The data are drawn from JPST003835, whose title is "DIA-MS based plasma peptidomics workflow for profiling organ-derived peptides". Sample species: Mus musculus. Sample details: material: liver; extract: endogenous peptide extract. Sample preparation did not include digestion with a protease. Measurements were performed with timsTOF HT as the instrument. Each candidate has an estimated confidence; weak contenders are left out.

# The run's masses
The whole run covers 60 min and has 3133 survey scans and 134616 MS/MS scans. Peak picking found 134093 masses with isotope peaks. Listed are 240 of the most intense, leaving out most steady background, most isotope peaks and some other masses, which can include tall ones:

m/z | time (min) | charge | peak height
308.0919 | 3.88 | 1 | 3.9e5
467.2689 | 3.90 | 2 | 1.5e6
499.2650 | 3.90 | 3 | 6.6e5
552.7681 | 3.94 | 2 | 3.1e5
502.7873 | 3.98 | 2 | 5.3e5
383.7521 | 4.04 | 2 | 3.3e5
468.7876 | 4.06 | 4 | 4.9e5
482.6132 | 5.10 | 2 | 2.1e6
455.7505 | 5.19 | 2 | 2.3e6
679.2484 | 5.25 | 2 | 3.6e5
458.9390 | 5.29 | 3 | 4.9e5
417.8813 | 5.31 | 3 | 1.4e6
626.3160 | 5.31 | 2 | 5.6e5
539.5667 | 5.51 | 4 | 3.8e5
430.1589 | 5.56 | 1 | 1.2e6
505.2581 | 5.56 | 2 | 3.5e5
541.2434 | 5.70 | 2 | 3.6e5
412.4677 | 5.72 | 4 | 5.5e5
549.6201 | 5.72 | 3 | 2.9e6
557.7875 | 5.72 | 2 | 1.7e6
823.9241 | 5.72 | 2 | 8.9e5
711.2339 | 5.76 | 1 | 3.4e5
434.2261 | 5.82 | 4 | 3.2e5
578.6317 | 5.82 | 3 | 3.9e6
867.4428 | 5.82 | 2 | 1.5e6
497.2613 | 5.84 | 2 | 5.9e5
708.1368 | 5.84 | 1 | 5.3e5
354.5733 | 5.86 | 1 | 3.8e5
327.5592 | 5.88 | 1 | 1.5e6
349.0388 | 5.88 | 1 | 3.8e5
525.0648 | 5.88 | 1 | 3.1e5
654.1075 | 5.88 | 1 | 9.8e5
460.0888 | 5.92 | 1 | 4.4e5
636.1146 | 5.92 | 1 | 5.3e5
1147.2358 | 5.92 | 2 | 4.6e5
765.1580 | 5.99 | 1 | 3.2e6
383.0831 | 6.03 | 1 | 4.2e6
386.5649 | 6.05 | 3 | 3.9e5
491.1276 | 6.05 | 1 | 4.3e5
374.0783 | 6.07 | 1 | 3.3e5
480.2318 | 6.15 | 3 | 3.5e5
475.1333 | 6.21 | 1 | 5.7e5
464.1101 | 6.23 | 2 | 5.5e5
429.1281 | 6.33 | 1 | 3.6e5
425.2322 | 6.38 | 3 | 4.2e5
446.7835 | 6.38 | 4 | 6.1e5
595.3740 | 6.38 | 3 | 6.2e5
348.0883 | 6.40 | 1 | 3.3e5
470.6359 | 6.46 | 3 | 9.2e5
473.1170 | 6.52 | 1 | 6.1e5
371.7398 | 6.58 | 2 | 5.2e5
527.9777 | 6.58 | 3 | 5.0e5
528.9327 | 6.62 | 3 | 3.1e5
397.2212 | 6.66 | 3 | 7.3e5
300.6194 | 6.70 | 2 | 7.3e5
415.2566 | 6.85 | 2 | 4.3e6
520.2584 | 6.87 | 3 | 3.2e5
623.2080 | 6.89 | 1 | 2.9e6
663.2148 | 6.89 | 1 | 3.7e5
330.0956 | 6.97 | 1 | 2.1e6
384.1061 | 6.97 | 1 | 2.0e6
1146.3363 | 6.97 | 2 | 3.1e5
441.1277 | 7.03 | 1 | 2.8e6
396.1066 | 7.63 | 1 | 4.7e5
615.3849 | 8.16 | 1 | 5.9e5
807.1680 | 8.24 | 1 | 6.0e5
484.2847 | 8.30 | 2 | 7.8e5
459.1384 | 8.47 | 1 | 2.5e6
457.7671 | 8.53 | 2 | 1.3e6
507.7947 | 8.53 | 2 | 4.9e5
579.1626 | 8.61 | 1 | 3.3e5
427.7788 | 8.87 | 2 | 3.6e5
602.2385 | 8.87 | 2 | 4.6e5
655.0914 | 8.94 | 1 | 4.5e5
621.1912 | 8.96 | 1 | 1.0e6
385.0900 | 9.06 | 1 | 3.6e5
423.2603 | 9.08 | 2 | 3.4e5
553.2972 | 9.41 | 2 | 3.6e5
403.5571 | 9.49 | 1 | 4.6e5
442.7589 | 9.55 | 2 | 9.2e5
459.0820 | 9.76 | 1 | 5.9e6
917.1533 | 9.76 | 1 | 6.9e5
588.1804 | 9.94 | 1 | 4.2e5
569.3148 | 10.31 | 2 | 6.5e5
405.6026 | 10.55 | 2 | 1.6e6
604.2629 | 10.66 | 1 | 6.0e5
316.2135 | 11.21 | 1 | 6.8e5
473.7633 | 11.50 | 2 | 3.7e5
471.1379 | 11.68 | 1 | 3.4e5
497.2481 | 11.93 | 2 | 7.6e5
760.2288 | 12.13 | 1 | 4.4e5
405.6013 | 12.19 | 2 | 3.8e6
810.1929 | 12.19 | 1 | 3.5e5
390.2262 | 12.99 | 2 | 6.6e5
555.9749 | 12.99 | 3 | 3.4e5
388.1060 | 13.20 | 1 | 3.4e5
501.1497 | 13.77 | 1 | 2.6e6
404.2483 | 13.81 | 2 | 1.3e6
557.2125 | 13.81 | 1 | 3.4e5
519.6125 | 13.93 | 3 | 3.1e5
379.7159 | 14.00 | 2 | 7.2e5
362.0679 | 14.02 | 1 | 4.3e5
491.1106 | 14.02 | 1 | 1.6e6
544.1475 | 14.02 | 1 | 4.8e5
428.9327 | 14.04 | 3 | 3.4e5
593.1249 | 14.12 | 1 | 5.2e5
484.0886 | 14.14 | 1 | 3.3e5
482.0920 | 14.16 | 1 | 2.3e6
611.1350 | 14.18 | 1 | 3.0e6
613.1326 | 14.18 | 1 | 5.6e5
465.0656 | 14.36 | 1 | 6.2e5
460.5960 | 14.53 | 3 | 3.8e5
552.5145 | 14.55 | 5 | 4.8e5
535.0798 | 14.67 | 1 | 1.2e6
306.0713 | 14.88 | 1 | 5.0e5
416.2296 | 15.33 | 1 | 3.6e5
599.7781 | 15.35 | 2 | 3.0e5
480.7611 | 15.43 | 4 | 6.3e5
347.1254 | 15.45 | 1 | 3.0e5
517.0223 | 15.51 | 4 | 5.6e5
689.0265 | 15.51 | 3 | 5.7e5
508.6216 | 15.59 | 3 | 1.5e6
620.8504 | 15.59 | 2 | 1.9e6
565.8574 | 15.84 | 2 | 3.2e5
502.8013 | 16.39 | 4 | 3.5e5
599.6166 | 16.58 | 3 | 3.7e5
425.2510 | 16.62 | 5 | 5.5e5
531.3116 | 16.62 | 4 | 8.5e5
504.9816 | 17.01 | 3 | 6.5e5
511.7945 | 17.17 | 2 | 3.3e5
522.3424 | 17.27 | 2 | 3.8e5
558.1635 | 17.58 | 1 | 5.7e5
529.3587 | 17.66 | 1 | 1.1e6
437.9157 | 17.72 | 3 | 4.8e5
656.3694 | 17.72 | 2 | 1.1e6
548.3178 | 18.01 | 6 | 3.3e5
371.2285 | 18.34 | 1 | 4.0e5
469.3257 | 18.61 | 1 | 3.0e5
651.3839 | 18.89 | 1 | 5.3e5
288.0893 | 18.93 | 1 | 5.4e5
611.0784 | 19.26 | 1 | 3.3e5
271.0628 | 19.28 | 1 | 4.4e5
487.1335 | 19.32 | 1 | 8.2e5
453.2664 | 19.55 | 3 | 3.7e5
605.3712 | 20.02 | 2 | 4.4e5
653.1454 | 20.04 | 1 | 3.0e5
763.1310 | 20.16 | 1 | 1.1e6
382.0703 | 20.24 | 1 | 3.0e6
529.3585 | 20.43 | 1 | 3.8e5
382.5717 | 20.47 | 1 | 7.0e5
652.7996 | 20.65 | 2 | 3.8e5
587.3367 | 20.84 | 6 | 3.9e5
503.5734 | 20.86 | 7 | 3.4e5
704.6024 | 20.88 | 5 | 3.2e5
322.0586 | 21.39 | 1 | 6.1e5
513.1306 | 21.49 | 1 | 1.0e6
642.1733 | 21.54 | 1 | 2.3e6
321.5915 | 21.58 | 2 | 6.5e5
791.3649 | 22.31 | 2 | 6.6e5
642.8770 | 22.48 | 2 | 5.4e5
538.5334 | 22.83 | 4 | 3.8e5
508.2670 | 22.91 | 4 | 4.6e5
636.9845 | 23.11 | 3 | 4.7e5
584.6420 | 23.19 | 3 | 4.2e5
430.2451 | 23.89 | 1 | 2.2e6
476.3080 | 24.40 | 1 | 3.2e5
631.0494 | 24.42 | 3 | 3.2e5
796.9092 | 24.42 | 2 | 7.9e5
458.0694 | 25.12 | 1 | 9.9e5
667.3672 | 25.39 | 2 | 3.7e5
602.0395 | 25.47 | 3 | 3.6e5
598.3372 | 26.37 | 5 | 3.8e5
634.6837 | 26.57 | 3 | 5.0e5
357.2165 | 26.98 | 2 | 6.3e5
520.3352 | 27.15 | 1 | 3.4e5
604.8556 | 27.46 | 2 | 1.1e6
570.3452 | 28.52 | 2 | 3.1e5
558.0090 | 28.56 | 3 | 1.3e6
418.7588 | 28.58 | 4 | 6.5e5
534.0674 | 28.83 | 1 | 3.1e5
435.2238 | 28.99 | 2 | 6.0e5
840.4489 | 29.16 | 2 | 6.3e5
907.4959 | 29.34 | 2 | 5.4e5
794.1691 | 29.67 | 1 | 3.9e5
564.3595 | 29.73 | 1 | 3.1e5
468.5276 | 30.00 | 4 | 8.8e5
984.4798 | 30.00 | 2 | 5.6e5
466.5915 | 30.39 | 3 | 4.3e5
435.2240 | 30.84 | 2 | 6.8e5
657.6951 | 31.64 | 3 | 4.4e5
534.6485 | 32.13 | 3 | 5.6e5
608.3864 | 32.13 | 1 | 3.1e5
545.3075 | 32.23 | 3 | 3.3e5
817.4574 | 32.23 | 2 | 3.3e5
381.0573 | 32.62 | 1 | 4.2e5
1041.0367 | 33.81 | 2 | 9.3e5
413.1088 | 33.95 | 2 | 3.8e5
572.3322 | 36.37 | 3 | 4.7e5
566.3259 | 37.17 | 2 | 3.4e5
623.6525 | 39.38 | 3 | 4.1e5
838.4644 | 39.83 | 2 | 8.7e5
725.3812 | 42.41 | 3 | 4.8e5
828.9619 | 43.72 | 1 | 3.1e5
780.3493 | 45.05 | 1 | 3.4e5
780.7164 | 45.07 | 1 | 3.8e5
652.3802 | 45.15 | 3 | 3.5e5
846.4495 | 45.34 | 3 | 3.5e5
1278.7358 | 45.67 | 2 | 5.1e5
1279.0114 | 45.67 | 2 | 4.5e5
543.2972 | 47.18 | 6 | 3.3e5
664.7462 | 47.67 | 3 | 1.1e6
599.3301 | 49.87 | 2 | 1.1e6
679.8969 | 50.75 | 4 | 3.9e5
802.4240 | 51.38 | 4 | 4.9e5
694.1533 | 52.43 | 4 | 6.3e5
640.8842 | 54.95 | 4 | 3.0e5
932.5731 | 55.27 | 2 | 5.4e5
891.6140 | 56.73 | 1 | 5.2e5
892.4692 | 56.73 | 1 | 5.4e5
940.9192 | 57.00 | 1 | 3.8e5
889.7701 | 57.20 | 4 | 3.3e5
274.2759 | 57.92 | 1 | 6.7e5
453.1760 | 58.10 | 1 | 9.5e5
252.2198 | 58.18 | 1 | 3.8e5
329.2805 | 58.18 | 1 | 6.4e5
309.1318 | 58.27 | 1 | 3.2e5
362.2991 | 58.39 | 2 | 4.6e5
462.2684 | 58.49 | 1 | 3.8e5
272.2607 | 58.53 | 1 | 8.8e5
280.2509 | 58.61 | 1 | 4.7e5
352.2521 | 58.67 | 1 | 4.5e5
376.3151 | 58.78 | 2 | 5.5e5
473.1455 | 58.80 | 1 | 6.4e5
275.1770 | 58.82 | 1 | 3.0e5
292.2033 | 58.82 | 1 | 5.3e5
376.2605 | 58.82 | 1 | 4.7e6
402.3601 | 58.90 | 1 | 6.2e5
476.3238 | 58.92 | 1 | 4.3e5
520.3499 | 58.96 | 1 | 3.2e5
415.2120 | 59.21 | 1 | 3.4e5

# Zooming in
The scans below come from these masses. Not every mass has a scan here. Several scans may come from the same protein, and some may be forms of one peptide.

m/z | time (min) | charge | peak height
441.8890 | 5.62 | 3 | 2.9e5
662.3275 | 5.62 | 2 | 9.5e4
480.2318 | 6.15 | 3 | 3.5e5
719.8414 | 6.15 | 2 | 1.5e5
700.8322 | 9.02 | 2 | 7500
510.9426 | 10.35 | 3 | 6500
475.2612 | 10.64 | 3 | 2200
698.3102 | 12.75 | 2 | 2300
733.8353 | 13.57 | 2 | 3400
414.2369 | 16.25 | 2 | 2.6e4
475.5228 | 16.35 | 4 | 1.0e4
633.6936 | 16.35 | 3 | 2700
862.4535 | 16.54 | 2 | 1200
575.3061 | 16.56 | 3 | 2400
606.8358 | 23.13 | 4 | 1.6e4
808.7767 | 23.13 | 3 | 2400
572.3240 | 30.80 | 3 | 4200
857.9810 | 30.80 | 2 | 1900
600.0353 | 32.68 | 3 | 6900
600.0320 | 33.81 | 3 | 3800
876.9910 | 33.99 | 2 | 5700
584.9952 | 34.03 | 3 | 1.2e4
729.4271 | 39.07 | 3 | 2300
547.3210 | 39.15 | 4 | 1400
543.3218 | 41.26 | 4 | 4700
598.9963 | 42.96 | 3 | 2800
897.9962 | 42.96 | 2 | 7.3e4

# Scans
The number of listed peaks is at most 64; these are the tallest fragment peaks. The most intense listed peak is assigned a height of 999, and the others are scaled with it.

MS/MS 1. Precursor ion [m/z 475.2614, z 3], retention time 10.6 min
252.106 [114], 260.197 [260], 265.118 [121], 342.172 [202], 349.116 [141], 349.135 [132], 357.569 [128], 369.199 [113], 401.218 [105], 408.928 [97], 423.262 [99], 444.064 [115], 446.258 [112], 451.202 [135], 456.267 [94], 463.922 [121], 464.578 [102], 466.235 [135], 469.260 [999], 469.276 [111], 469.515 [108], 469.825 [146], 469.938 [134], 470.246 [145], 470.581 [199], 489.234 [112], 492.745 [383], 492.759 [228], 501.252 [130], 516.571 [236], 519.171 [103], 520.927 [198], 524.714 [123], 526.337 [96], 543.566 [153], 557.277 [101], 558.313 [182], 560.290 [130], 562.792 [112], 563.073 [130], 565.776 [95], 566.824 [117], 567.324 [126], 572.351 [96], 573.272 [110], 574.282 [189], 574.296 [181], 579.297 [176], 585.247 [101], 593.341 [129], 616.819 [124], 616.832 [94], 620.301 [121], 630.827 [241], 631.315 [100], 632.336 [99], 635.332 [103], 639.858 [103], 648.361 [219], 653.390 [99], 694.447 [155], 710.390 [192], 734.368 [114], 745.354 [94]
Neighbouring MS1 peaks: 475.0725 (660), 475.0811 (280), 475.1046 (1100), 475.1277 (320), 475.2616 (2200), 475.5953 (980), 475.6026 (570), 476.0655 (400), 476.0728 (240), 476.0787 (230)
Match: QYKNVRPDYLK, 98%
Source protein: Superoxide dismutase [Mn], mitochondrial (Sod2, P09671)
Ion assignments:
ion	m/z
y2+	260.20
y3+	423.26
parent-H2O+++	469.26
int. PDYL	489.23
b8-NH3++	492.75
b8++	501.25
y9-NH3++	558.31
y9++	566.82
y9++ iso1	567.32
b9-NH3++	574.28
b10-NH3++	630.83
y5+	635.33
y10-NH3++	639.86
y10++	648.36

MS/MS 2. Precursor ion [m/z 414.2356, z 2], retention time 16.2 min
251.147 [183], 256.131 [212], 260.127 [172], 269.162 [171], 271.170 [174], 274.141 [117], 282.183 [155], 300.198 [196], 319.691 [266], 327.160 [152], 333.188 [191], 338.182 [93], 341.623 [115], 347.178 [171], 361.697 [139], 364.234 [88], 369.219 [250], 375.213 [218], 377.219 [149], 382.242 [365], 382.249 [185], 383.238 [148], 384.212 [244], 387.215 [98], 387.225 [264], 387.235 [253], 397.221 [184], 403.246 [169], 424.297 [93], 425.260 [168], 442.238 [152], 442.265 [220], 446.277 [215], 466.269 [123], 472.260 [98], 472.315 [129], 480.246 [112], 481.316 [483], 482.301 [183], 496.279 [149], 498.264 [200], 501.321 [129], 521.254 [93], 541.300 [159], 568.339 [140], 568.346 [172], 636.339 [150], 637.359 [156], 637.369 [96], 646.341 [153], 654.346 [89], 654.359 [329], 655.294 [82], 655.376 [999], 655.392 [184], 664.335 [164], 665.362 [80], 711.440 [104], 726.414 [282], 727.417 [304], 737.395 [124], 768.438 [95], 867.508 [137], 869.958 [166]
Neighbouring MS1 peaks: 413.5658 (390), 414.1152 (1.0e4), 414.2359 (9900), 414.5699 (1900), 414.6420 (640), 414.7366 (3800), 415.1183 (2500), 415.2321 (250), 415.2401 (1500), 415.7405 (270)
Match: TASSVLLH, 99%
Source protein: Aldo-keto reductase family 1 member A1 (Akr1a1, Q9JII6)
Ion assignments:
ion	m/z
int. SSV-H2O	256.13
b3+	260.13
y2+	269.16
int. SSV	274.14
y3-H2O+	364.23
y3+	382.24
int. SSVL	387.23
y4+	481.32
b6-H2O+	541.30
y5+	568.35
y6-H2O+	637.37
y6+	655.38
y7+	726.41

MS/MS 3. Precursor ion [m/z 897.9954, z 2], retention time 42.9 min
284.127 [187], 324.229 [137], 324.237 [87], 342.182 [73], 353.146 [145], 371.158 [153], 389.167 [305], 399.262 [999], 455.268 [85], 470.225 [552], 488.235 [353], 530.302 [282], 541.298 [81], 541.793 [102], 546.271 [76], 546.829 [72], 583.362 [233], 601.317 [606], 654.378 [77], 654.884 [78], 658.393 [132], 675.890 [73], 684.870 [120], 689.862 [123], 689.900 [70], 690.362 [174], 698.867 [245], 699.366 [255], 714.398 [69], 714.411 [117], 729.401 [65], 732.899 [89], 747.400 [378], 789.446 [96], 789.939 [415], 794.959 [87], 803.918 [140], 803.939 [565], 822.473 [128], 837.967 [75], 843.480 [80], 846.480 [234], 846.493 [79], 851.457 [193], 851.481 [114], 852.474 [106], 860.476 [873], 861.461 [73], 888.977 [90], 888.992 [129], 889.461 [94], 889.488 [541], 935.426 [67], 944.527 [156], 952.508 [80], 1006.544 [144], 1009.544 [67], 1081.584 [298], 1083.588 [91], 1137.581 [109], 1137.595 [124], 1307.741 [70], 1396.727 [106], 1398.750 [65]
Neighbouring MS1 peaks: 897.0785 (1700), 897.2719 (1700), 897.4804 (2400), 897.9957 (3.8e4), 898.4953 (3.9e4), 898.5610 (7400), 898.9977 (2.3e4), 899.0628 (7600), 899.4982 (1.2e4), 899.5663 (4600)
Match: (ac)-TASSVLLHTGQKMPLIG, 99%
Source protein: Aldo-keto reductase family 1 member A1 (Akr1a1, Q9JII6)
Ion assignments:
ion	m/z
b3-H2O+	284.13
int. PLI	324.23
int. MPL	342.18
b4-H2O+	371.16
b4+	389.17
y4+	399.26
int. MPLI	455.27
b5-H2O+	470.23
b5+	488.24
y5+	530.30
y10++	541.30
b6+	601.32
y12++	654.38
y12++ iso1	654.88
y6+	658.39
b13-H2O++	689.86
b13-NH3++	690.36
b13++	698.87
b13++ iso1	699.37
b7+	714.40
b14++	747.40
b15++	803.94
y8+	843.48
b8+	851.46
b16-H2O++	851.48
b16++	860.48
parent-H2O++	888.99
parent-NH3++	889.49
y9+	944.53
b9+	952.51
b10+	1009.54
y10+	1081.58
b11+	1137.60
y12+	1307.74
b13+	1396.73

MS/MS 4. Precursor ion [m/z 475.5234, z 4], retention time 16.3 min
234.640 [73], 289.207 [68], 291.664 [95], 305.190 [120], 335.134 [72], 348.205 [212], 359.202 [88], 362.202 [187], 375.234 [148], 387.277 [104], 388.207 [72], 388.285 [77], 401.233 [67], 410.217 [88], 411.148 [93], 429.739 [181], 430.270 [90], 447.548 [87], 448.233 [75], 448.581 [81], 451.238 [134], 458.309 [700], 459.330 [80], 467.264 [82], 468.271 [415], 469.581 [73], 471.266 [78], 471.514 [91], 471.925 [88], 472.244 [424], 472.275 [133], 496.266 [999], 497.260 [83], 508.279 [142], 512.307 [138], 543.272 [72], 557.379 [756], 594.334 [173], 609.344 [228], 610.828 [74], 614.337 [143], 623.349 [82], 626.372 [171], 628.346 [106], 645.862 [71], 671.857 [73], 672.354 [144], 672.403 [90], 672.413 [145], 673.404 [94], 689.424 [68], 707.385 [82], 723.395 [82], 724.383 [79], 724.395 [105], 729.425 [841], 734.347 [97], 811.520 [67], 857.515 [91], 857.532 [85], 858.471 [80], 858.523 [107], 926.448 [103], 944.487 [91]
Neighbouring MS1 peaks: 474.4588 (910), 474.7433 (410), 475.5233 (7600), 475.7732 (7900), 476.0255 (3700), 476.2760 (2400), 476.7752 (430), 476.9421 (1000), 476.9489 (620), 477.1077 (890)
Match: TRTHINYGVKGDVAVIR, 99%
Source protein: Trifunctional enzyme subunit alpha, mitochondrial (Hadha, Q8BMS1)
Ion assignments:
ion	m/z
int. NYG	335.13
b3+	359.20
b6++	362.20
y3+	387.28
b12+++	448.23
y4+	458.31
a4+	468.27
parent-NH3++++	471.27
parent-NH3++++ iso1	471.51
b8++	472.24
b4+	496.27
y5+	557.38
b5+	609.34
b11++	614.34
y12++	645.86
b12++	671.86
y6+	672.40
b6+	723.40
y7+	729.43
y8+	857.52
b8-NH3+	926.45

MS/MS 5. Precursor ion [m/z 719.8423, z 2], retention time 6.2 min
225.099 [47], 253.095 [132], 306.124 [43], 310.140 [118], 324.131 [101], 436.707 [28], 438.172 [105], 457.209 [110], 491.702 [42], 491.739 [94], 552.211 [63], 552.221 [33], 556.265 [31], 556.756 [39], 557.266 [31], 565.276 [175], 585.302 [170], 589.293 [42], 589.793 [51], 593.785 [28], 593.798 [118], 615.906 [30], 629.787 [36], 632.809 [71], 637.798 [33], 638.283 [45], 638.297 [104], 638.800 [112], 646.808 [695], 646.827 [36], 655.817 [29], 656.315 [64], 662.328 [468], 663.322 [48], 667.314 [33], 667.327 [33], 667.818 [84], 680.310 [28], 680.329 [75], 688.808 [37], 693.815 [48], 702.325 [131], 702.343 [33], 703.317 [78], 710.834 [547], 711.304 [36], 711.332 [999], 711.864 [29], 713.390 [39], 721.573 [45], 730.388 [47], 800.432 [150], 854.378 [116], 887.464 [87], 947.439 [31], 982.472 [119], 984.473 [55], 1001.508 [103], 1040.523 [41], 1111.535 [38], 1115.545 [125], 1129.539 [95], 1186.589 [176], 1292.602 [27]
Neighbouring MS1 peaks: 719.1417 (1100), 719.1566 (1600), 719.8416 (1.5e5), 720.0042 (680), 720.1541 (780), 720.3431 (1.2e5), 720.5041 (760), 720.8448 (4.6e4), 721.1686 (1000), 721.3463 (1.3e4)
Match: DHANNSSKKFYQ, 99%
Source protein: Trifunctional enzyme subunit alpha, mitochondrial (Hadha, Q8BMS1)
Ion assignments:
ion	m/z
a2+	225.10
b2+	253.10
b3-H2O+	306.12
y2+	310.14
b3+	324.13
b4+	438.17
y3+	457.21
b9++	491.74
b5+	552.22
b10-H2O++	556.27
b10-NH3++	556.76
b10++	565.28
y4+	585.30
y10++	593.80
b11-H2O++	637.80
b11-NH3++	638.30
b11-NH3++ iso1	638.80
b11++	646.81
y11++	662.33
parent-H2O++	710.83
parent-NH3++	711.33
y6+	800.43
b8+	854.38
y7+	887.46
b9+	982.47
y8-NH3+	984.47
y8+	1001.51
b10-H2O+	1111.54
y9+	1115.55
b10+	1129.54
y10+	1186.59
b11+	1292.60

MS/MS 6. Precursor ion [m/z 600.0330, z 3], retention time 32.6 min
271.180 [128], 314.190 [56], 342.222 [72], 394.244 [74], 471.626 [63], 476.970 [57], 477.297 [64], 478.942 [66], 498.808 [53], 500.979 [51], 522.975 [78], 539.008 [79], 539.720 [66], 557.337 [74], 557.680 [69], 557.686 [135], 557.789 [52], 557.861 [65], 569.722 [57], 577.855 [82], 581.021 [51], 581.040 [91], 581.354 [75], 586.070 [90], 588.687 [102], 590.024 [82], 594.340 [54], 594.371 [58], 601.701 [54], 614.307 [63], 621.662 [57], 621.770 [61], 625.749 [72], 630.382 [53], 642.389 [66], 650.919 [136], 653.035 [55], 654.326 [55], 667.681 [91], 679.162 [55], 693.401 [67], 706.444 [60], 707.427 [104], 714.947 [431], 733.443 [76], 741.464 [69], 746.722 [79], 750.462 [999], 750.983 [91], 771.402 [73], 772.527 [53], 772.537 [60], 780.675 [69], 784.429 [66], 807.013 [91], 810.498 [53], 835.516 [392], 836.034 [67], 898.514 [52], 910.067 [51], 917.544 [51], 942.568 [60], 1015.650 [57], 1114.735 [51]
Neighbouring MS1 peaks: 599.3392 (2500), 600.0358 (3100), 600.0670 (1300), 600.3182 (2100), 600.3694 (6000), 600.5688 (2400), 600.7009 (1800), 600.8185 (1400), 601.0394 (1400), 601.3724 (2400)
Match: GAGIAQVSVDKGLKTLLK, 90%
Source protein: Trifunctional enzyme subunit alpha, mitochondrial (Hadha, Q8BMS1)
Ion assignments:
ion	m/z
y10++	557.86
y17+++	581.02
y17+++ iso1	581.35
y12-NH3++	642.39
y12++	650.92
y13++	714.95
y14-H2O++	741.46
y14++	750.46
y7+	772.53
y15++	807.01
y16++	835.52
y9+	1015.65
y10+	1114.74

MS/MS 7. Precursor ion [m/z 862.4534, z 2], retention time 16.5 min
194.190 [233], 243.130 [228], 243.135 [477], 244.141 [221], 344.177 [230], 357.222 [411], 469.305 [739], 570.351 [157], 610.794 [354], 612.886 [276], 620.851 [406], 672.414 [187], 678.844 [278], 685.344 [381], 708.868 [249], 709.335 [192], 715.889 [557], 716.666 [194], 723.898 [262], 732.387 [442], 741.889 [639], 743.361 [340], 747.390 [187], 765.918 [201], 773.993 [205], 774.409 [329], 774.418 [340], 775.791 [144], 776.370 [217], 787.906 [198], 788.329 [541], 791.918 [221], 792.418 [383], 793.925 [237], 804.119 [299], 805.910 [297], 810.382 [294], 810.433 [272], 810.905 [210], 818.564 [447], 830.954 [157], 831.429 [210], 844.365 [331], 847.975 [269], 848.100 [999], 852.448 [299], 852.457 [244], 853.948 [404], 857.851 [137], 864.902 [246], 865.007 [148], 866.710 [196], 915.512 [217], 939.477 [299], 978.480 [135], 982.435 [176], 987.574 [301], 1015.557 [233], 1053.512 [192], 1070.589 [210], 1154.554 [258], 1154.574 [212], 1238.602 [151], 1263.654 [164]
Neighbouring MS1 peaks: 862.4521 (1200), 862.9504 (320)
Match: LEIITTDKTSKDTTAS, 99%
Source protein: Trifunctional enzyme subunit alpha, mitochondrial (Hadha, Q8BMS1)
Ion assignments:
ion	m/z
b2+	243.14
b4+	469.31
b5+	570.35
y7+	709.34
b13++	723.90
y14-H2O++	732.39
b14++	774.41
y15++	805.91
y8+	810.38
parent-NH3++	853.95
a9+	987.57
b9+	1015.56
y10+	1053.51
y11+	1154.55

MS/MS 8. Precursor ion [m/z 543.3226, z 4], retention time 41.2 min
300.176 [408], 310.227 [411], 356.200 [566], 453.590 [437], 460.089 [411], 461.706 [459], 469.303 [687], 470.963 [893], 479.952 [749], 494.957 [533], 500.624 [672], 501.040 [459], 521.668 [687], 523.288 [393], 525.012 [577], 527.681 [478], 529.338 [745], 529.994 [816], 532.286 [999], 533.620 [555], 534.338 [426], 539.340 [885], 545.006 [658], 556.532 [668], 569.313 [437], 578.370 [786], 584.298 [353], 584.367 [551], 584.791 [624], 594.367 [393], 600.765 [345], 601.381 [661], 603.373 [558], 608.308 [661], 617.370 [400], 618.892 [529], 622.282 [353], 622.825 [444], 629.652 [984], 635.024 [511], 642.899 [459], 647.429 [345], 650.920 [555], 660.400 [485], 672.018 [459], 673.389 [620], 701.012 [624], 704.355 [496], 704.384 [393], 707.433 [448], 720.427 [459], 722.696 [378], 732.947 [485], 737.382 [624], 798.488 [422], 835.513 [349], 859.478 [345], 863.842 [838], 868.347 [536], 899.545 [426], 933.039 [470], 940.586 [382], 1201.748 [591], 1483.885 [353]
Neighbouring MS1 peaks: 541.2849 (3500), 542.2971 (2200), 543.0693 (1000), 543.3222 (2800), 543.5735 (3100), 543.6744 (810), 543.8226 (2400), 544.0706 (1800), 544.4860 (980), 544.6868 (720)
Match: AGLMGAGIAQVSVDKGLKTLLK, 60%
Source protein: Trifunctional enzyme subunit alpha, mitochondrial (Hadha, Q8BMS1), if the peptide is right
Ion assignments:
ion	m/z
y11++	601.38
y12++	650.92
y15-NH3++	798.49
y16++	835.51
y18++	899.55
y11+	1201.75

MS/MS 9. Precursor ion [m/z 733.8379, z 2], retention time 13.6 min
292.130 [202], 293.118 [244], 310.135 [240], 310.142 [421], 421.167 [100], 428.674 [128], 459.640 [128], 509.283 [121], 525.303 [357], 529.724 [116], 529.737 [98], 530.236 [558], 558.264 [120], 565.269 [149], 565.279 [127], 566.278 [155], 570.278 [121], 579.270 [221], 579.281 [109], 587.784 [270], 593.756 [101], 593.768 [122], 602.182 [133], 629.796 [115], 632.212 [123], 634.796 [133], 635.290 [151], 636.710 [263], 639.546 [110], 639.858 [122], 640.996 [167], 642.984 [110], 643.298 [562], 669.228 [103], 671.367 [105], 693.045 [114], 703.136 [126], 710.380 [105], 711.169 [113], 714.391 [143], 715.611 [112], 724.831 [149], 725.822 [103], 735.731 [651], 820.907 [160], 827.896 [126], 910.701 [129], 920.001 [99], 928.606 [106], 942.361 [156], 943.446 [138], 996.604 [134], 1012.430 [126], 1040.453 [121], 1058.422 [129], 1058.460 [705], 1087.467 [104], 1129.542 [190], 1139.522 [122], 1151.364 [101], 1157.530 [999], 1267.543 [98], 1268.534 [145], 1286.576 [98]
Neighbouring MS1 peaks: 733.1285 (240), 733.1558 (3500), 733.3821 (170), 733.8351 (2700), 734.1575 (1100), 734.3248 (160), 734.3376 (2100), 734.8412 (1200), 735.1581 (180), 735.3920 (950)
Match: AKPEVSSDEDVQY, 99%
Source protein: Trifunctional enzyme subunit alpha, mitochondrial (Hadha, Q8BMS1)
Ion assignments:
ion	m/z
y2-H2O+	292.13
y2-NH3+	293.12
y2+	310.14
b5+	525.30
b10++	529.74
b11++	579.27
b12-NH3++	634.80
b12++	643.30
parent-H2O++	724.83
y8+	942.36
b9+	943.45
b10-H2O+	1040.45
b10+	1058.46
a11+	1129.54
b11-H2O+	1139.52
b11+	1157.53
y11+	1267.54

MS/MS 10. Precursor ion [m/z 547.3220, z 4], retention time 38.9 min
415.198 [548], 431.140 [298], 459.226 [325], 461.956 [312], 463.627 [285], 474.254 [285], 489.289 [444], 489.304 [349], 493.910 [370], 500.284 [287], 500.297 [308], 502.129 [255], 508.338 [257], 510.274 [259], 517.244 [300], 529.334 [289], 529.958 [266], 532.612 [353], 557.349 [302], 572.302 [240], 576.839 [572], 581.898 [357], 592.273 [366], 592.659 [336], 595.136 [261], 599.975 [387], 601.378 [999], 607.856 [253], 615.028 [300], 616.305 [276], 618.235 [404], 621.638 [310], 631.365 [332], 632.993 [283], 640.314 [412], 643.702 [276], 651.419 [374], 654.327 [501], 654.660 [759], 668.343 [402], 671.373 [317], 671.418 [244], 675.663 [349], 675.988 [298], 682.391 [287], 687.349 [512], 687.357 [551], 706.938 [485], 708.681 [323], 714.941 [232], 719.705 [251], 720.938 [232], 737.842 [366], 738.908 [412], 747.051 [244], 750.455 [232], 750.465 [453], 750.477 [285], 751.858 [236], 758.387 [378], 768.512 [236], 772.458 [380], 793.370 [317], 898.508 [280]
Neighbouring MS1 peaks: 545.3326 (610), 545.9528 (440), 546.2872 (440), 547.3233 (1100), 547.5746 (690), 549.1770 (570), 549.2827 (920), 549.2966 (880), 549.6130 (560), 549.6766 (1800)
Match: AGLM(ox)GAGIAQVSVDKGLKTLLK, 60%
Source protein: Trifunctional enzyme subunit alpha, mitochondrial (Hadha, Q8BMS1), if the peptide is right
Ion assignments:
ion	m/z
b6+	517.24
y16+++	557.35
y11++	601.38
b8+	687.35
y13++	714.94
y14++	750.47
b9+	758.39

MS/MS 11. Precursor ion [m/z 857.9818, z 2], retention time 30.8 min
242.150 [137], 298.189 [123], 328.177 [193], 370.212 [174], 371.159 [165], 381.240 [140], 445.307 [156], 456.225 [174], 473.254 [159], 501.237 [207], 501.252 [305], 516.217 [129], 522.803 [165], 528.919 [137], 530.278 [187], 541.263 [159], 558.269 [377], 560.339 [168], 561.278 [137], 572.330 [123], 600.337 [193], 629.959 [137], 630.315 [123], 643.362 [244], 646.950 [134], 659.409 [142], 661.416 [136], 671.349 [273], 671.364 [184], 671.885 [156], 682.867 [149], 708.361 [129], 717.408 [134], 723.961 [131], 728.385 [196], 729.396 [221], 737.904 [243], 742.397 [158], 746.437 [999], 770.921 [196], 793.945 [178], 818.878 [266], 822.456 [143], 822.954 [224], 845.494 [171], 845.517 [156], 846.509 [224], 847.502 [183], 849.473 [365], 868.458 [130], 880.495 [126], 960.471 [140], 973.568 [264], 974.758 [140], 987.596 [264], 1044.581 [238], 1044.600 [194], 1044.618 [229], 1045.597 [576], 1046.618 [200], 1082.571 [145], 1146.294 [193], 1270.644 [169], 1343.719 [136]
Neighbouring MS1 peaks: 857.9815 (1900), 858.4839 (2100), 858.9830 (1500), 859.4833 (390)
Match: AGLMGAGIAQVSVDKGLK, 99%
Source protein: Trifunctional enzyme subunit alpha, mitochondrial (Hadha, Q8BMS1)
Ion assignments:
ion	m/z
b3+	242.15
y4+	445.31
a6+	473.25
b6+	501.25
y10++	522.80
a7+	530.28
b7+	558.27
y5+	560.34
a8+	643.36
y6+	659.41
b8+	671.35
y14++	671.89
b16++	728.39
b9+	742.40
y7+	746.44
y16++	793.95
y17++	822.46
y17++ iso1	822.95
y8+	845.52
parent-NH3++	849.47
y9+	973.57
y10+	1044.60
b14+	1270.64

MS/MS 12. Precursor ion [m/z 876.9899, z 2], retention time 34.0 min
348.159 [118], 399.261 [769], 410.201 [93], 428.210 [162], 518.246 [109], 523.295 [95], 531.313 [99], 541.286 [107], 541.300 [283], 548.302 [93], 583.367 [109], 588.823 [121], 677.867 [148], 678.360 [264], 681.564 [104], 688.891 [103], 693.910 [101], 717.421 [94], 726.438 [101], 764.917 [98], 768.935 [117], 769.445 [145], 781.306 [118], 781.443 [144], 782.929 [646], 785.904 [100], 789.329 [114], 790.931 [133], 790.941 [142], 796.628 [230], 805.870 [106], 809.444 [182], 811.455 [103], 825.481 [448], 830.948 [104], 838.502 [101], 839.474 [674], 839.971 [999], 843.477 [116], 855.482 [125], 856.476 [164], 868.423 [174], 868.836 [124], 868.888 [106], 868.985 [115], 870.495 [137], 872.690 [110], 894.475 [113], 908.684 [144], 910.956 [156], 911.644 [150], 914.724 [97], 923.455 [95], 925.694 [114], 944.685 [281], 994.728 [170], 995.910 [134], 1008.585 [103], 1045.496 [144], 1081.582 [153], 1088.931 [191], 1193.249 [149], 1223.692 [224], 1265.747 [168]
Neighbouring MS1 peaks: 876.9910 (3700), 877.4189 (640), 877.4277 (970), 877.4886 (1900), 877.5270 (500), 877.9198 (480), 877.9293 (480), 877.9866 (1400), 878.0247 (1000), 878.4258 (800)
Relative to scan 3, this peptide measures about 42.01 Da lighter. Recurring here: scan 3's y4+, y8+, y10+ and y10++. Moved by the same mass, divided by the ion's charge: scan 3's b8+ to 809.44, b13++ to 677.87, b15++ to 782.93, b16++ to 839.47.
Match: TASSVLLHTGQKMPLIG, 99%
Source protein: Aldo-keto reductase family 1 member A1 (Akr1a1, Q9JII6)
Ion assignments:
ion	m/z
y4+	399.26
b5-H2O+	428.21
y10++	541.30
b11++	548.30
y11-H2O++	588.82
b13++	677.87
b15++	782.93
y15++	790.94
b8+	809.44
b16-NH3++	830.95
b16++	839.47
b16++ iso1	839.97
y8+	843.48
y10+	1081.58
b12+	1223.69

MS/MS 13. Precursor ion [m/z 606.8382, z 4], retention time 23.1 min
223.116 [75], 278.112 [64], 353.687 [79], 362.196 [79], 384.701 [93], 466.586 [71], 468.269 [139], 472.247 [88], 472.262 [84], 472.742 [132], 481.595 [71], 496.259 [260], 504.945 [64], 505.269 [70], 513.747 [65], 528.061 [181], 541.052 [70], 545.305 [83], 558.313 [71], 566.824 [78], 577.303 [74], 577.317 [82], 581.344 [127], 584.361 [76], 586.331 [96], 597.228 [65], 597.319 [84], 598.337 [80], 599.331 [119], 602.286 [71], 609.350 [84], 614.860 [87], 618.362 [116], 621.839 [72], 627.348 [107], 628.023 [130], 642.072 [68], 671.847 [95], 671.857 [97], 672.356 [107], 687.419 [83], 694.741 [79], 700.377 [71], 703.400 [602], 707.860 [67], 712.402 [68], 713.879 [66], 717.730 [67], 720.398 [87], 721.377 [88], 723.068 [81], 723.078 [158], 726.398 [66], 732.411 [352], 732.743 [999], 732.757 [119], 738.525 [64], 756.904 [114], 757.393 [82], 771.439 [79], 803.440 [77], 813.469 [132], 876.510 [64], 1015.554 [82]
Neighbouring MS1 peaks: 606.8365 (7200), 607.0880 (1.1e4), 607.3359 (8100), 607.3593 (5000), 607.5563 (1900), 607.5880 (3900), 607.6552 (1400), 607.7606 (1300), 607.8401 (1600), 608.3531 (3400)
Against scan 4, this peptide measures about 525.26 Da heavier. The peaks in common include that scan's b4+, b5+, b6++, b8++ and b12++.
Match: TRTHINYGVKGDVAVIRINSPN, 99%
Source protein: Trifunctional enzyme subunit alpha, mitochondrial (Hadha, Q8BMS1)
Ion assignments:
ion	m/z
b6-NH3++	353.69
b6++	362.20
a4+	468.27
b8++	472.25
b4+	496.26
b14+++	504.95
b10-NH3++	577.30
y11++	599.33
b5+	609.35
b12++	671.85
y6+	700.38
b19+++	703.40
b13++	721.38
y20+++	723.07
b20+++	732.41
b14++	756.90
y7+	813.47

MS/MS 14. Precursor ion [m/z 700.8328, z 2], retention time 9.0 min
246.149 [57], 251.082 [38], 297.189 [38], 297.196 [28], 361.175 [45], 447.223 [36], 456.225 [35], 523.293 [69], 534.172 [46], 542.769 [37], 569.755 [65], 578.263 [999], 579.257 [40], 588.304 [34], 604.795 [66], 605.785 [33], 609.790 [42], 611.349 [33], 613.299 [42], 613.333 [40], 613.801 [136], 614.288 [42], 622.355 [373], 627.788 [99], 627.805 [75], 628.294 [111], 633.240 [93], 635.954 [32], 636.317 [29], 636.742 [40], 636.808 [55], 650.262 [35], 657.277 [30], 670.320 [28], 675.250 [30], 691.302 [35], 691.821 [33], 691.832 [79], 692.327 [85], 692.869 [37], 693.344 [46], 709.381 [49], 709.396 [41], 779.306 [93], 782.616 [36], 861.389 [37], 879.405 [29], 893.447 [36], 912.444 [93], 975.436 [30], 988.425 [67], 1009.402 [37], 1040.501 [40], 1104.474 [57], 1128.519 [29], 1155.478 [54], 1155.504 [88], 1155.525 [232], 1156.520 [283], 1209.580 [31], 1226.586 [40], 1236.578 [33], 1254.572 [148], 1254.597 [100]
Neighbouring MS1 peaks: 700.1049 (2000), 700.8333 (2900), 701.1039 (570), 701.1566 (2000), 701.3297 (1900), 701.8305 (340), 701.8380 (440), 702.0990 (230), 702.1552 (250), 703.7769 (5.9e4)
Match: PAKPEVSSDEDVQ, 99%
Source protein: Trifunctional enzyme subunit alpha, mitochondrial (Hadha, Q8BMS1)
Ion assignments:
ion	m/z
y2+	246.15
b3+	297.19
y3+	361.18
b9-H2O++	447.22
b9++	456.23
b5+	523.29
b11-NH3++	569.76
b11++	578.26
b6+	622.36
b12++	627.79
b12++ iso1	628.29
y6-NH3+	675.25
parent-H2O++	691.82
parent-NH3++	692.33
b7+	709.38
y7+	779.31
b9-H2O+	893.45
b10+	1040.50
y10+	1104.47
b11+	1155.53
b11+ iso1	1156.52
a12+	1226.59
b12-H2O+	1236.58
b12+	1254.60

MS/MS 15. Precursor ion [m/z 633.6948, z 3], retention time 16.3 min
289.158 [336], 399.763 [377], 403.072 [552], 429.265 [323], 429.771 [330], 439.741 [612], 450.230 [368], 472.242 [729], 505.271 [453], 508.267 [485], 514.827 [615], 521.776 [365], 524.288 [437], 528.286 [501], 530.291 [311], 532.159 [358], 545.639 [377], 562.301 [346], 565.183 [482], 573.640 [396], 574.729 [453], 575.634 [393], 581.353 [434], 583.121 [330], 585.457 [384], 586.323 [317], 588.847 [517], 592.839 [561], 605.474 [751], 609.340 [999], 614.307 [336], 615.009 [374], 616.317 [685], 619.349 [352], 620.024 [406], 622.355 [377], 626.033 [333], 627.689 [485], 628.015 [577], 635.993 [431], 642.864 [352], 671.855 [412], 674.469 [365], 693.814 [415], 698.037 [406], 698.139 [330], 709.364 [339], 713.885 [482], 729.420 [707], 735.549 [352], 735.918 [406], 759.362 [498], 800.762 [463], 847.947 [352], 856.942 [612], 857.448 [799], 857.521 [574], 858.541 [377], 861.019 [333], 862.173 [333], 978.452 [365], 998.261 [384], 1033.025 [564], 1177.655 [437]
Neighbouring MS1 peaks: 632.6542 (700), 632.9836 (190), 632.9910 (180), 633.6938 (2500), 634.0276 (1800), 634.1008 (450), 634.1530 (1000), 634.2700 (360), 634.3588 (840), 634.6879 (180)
The same neutral mass as scan 4, in a different charge state and at about the same time. Recurring here: that scan's b5+, b8++, b12++, y7+ and y8+.
Match: TRTHINYGVKGDVAVIR, 90%
Source protein: Trifunctional enzyme subunit alpha, mitochondrial (Hadha, Q8BMS1)
Ion assignments:
ion	m/z
y8++	429.27
b8++	472.24
b9++	521.78
a5+	581.35
y11++	588.85
b5+	609.34
parent-H2O+++	627.69
parent-NH3+++	628.02
b12++	671.86
y7+	729.42
y8+	857.52

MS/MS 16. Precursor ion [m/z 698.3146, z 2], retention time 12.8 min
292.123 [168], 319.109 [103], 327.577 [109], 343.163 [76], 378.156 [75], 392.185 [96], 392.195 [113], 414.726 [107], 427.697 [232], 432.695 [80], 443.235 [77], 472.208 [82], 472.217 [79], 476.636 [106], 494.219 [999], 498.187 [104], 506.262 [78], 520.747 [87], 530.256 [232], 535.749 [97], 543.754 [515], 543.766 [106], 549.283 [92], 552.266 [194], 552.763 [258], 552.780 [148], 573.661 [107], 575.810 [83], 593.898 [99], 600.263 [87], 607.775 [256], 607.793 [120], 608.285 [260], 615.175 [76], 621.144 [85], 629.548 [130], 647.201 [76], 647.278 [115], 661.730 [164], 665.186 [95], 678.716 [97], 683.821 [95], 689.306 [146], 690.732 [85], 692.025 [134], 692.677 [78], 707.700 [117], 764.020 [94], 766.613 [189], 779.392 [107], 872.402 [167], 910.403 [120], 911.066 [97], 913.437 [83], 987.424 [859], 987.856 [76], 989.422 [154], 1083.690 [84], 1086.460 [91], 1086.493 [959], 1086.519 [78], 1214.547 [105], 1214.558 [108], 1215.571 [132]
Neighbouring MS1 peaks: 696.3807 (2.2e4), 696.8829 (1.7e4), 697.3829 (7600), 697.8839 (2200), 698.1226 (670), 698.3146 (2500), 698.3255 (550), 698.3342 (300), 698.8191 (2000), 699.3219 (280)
Relative to scan 9, the neutral mass is about 71.05 Da lighter. Moved by the same mass, divided by the ion's charge: that scan's b9+ to 872.40 (b8+ here), b10+ to 987.42 (b9+ here), b10++ to 494.22 (b9++ here), b11+ to 1086.49 (b10+ here), b11++ to 543.75 (b10++ here).
Match: KPEVSSDEDVQY, 75%
Source protein: Trifunctional enzyme subunit alpha, mitochondrial (Hadha, Q8BMS1), if the peptide is right
Ion assignments:
ion	m/z
int. DVQ	343.16
y3-NH3+	392.19
b8-H2O++	427.70
int. EDVQ	472.21
b9++	494.22
b10++	543.75
b11++	607.78
parent-H2O++	689.31
b8+	872.40
b9+	987.42
b10+	1086.49
b11+	1214.56
b11+ iso1	1215.57

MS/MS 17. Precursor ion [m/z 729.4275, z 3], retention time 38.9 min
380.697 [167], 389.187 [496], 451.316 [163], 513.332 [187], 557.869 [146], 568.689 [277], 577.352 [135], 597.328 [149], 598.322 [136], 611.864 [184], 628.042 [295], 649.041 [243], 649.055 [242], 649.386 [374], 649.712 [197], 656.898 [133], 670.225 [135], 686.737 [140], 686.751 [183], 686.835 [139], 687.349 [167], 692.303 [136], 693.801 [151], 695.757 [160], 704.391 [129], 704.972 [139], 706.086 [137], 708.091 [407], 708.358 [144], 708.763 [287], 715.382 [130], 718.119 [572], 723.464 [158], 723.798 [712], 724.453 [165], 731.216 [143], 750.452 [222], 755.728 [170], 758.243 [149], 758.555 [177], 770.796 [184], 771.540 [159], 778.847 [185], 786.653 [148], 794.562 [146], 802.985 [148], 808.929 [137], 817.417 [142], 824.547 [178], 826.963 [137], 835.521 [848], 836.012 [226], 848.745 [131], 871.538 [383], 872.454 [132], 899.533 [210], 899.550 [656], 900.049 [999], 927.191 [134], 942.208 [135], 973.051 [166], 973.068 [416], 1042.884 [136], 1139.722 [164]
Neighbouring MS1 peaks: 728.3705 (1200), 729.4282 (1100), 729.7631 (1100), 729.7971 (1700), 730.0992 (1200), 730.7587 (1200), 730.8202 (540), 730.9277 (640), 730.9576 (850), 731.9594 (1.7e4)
Match: AGLM(ox)GAGIAQVSVDKGLKTLLK, 60%
Source protein: Trifunctional enzyme subunit alpha, mitochondrial (Hadha, Q8BMS1), if the peptide is right
Ion assignments:
ion	m/z
b4+	389.19
y10++	557.87
b8+	687.35
parent-CH4SO+++	708.09
y16++	835.52
y18++	899.55
y18++ iso1	900.05
y19++	973.07

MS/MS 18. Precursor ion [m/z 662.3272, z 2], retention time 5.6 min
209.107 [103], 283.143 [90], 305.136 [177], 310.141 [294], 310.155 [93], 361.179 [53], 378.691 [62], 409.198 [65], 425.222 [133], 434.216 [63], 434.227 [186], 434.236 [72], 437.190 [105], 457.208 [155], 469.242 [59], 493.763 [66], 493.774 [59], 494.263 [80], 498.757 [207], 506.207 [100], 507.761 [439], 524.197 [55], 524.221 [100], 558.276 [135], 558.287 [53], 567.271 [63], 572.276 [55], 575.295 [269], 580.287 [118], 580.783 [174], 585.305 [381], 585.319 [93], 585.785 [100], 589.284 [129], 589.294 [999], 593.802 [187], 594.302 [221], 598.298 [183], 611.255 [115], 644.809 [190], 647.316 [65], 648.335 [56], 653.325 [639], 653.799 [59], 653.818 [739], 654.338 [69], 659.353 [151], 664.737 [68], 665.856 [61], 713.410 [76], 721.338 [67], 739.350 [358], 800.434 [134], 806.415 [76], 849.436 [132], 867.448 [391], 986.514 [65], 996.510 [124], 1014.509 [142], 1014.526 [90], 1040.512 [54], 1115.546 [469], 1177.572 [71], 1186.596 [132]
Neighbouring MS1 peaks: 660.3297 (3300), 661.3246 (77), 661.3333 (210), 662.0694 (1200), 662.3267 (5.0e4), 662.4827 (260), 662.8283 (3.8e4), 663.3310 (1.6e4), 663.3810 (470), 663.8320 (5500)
Relative to scan 5, the neutral mass is about 115.03 Da lighter. Shared peaks include scan 5's y2+, y3+, y4+, y6+, y9+, y10+ and y10++. Shifted by that mass, divided by the ion's charge: that scan's b3+ to 209.11 (b2+ here), b5+ to 437.19 (b4+ here), b8+ to 739.35 (b7+ here), b9+ to 867.45 (b8+ here), b9++ to 434.23 (b8++ here).
Match: HANNSSKKFYQ, 99%
Source protein: Trifunctional enzyme subunit alpha, mitochondrial (Hadha, Q8BMS1)
Ion assignments:
ion	m/z
b2+	209.11
b3-H2O+	305.14
y2+	310.14
b7-H2O++	361.18
a4+	409.20
b8-H2O++	425.22
b8++	434.23
b4+	437.19
y3+	457.21
b9-H2O++	498.76
b5-H2O+	506.21
b9++	507.76
b5+	524.22
y9++	558.28
b10-H2O++	580.29
b10-NH3++	580.78
y4+	585.31
b10++	589.29
y10++	593.80
y10++ iso1	594.30
b6+	611.26
parent-H2O++	653.33
parent-NH3++	653.82
y5+	713.41
b7-H2O+	721.34
b7+	739.35
y6+	800.43
b8-H2O+	849.44
b8+	867.45
a9+	986.51
b9-H2O+	996.51
b9+	1014.51
y9+	1115.55
b10+	1177.57
y10+	1186.60

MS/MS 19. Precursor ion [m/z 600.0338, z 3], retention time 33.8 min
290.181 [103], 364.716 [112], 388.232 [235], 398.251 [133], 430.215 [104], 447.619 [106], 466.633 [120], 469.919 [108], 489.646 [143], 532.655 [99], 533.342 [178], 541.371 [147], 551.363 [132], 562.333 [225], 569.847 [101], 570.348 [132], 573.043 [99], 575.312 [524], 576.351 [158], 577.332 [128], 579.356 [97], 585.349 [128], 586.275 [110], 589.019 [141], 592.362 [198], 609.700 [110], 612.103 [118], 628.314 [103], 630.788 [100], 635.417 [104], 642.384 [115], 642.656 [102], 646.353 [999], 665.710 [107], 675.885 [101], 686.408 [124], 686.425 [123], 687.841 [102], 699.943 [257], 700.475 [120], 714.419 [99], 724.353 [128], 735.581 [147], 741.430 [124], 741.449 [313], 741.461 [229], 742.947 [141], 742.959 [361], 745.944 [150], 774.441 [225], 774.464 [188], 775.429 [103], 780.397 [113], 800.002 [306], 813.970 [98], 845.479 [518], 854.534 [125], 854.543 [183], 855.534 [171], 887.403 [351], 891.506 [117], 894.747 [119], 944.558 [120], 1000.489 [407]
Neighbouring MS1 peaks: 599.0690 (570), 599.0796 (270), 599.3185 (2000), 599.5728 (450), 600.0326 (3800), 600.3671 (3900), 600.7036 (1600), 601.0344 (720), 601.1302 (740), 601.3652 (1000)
Match: AELSKLVIVAKAARSEL, 99%
Source protein: Myeloid-derived growth factor (Mydgf, Q9CPT4)
Ion assignments:
ion	m/z
y11-H2O++	569.85
y11-NH3++	570.35
y5+	575.31
y16+++	576.35
b6+	642.38
y6+	646.35
b7+	741.45
y14++	742.96
y7+	774.44
y8+	845.48
b8+	854.53
y9+	944.56

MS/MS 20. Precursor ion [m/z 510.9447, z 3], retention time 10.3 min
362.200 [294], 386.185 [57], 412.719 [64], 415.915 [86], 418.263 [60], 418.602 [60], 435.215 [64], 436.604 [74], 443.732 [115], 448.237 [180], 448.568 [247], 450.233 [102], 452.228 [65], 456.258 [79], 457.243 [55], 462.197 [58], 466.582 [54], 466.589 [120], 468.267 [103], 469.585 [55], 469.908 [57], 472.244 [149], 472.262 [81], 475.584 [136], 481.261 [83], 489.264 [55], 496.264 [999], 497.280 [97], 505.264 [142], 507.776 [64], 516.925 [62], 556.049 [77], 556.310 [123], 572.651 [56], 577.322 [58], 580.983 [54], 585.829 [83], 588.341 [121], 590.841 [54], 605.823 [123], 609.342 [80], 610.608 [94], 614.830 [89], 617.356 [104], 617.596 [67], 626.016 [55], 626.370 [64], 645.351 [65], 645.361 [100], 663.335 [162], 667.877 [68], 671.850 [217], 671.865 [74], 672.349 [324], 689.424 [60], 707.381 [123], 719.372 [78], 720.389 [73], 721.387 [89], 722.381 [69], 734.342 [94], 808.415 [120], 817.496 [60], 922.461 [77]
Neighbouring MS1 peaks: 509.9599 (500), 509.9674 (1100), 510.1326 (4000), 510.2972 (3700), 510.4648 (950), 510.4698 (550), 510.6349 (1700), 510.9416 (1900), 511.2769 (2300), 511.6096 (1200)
Against scan 15, this peptide measures about 368.25 Da lighter. Recurring here: that scan's b5+, b8++ and b12++. Moved by the same mass: that scan's y8+ to 489.26 (y5+ here).
Match: TRTHINYGVKGDVA, 90%
Source protein: Trifunctional enzyme subunit alpha, mitochondrial (Hadha, Q8BMS1)
Ion assignments:
ion	m/z
b6++	362.20
b7-NH3++	435.22
b7++	443.73
a4+	468.27
b8++	472.24
y5+	489.26
b4+	496.26
parent-NH3+++	505.26
b10++	585.83
y6+	588.34
b11-NH3++	605.82
b5+	609.34
y7+	645.36
b12-NH3++	663.34
b12++	671.85
b12++ iso1	672.35
b13++	721.39
y8+	808.42
y9+	922.46

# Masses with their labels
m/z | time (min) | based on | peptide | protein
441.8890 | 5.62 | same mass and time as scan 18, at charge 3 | HANNSSKKFYQ | Hadha
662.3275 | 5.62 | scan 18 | HANNSSKKFYQ | Hadha
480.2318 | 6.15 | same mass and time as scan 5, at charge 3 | DHANNSSKKFYQ | Hadha
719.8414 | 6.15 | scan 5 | DHANNSSKKFYQ | Hadha
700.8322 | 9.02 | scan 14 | PAKPEVSSDEDVQ | Hadha
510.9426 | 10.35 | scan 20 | TRTHINYGVKGDVA | Hadha
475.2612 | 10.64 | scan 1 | QYKNVRPDYLK | Sod2
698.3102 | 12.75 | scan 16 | KPEVSSDEDVQY (uncertain) | Hadha, if the peptide is right
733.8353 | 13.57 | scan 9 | AKPEVSSDEDVQY | Hadha
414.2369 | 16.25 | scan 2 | TASSVLLH | Akr1a1
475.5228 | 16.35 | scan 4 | TRTHINYGVKGDVAVIR | Hadha
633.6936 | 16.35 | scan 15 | TRTHINYGVKGDVAVIR | Hadha
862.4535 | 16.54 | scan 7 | LEIITTDKTSKDTTAS | Hadha
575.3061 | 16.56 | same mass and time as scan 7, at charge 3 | LEIITTDKTSKDTTAS | Hadha
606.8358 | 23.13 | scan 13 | TRTHINYGVKGDVAVIRINSPN | Hadha
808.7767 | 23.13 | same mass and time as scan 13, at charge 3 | TRTHINYGVKGDVAVIRINSPN | Hadha
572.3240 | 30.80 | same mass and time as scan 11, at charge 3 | AGLMGAGIAQVSVDKGLK | Hadha
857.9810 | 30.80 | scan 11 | AGLMGAGIAQVSVDKGLK | Hadha
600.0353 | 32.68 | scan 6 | GAGIAQVSVDKGLKTLLK | Hadha
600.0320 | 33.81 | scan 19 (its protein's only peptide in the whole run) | AELSKLVIVAKAARSEL | Mydgf (rests on one peptide)
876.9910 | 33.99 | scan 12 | TASSVLLHTGQKMPLIG | Akr1a1
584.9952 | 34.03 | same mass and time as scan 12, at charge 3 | TASSVLLHTGQKMPLIG | Akr1a1
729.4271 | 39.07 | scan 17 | AGLM(ox)GAGIAQVSVDKGLKTLLK (uncertain) | Hadha, if the peptide is right
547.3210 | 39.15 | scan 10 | AGLM(ox)GAGIAQVSVDKGLKTLLK (uncertain) | Hadha, if the peptide is right
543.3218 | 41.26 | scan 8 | AGLMGAGIAQVSVDKGLKTLLK (uncertain) | Hadha, if the peptide is right
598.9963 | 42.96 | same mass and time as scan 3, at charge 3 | (ac)-TASSVLLHTGQKMPLIG | Akr1a1
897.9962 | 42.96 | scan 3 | (ac)-TASSVLLHTGQKMPLIG | Akr1a1

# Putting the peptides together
- Scans 2, 3 and 12: 2 peptides of Aldo-keto reductase family 1 member A1 (Akr1a1, Q9JII6). These scans cover residues 2-18 of its 325 residues.
- Scans 4, 5, 6, 7, 9, 11, 13, 14, 15, 18 and 20: 10 peptides of Trifunctional enzyme subunit alpha, mitochondrial (Hadha, Q8BMS1). These scans cover residues 37-58, 369-390, 509-524, 662-675 and 752-763 of its 763 residues. Scans 8, 10, 16 and 17 may belong here too.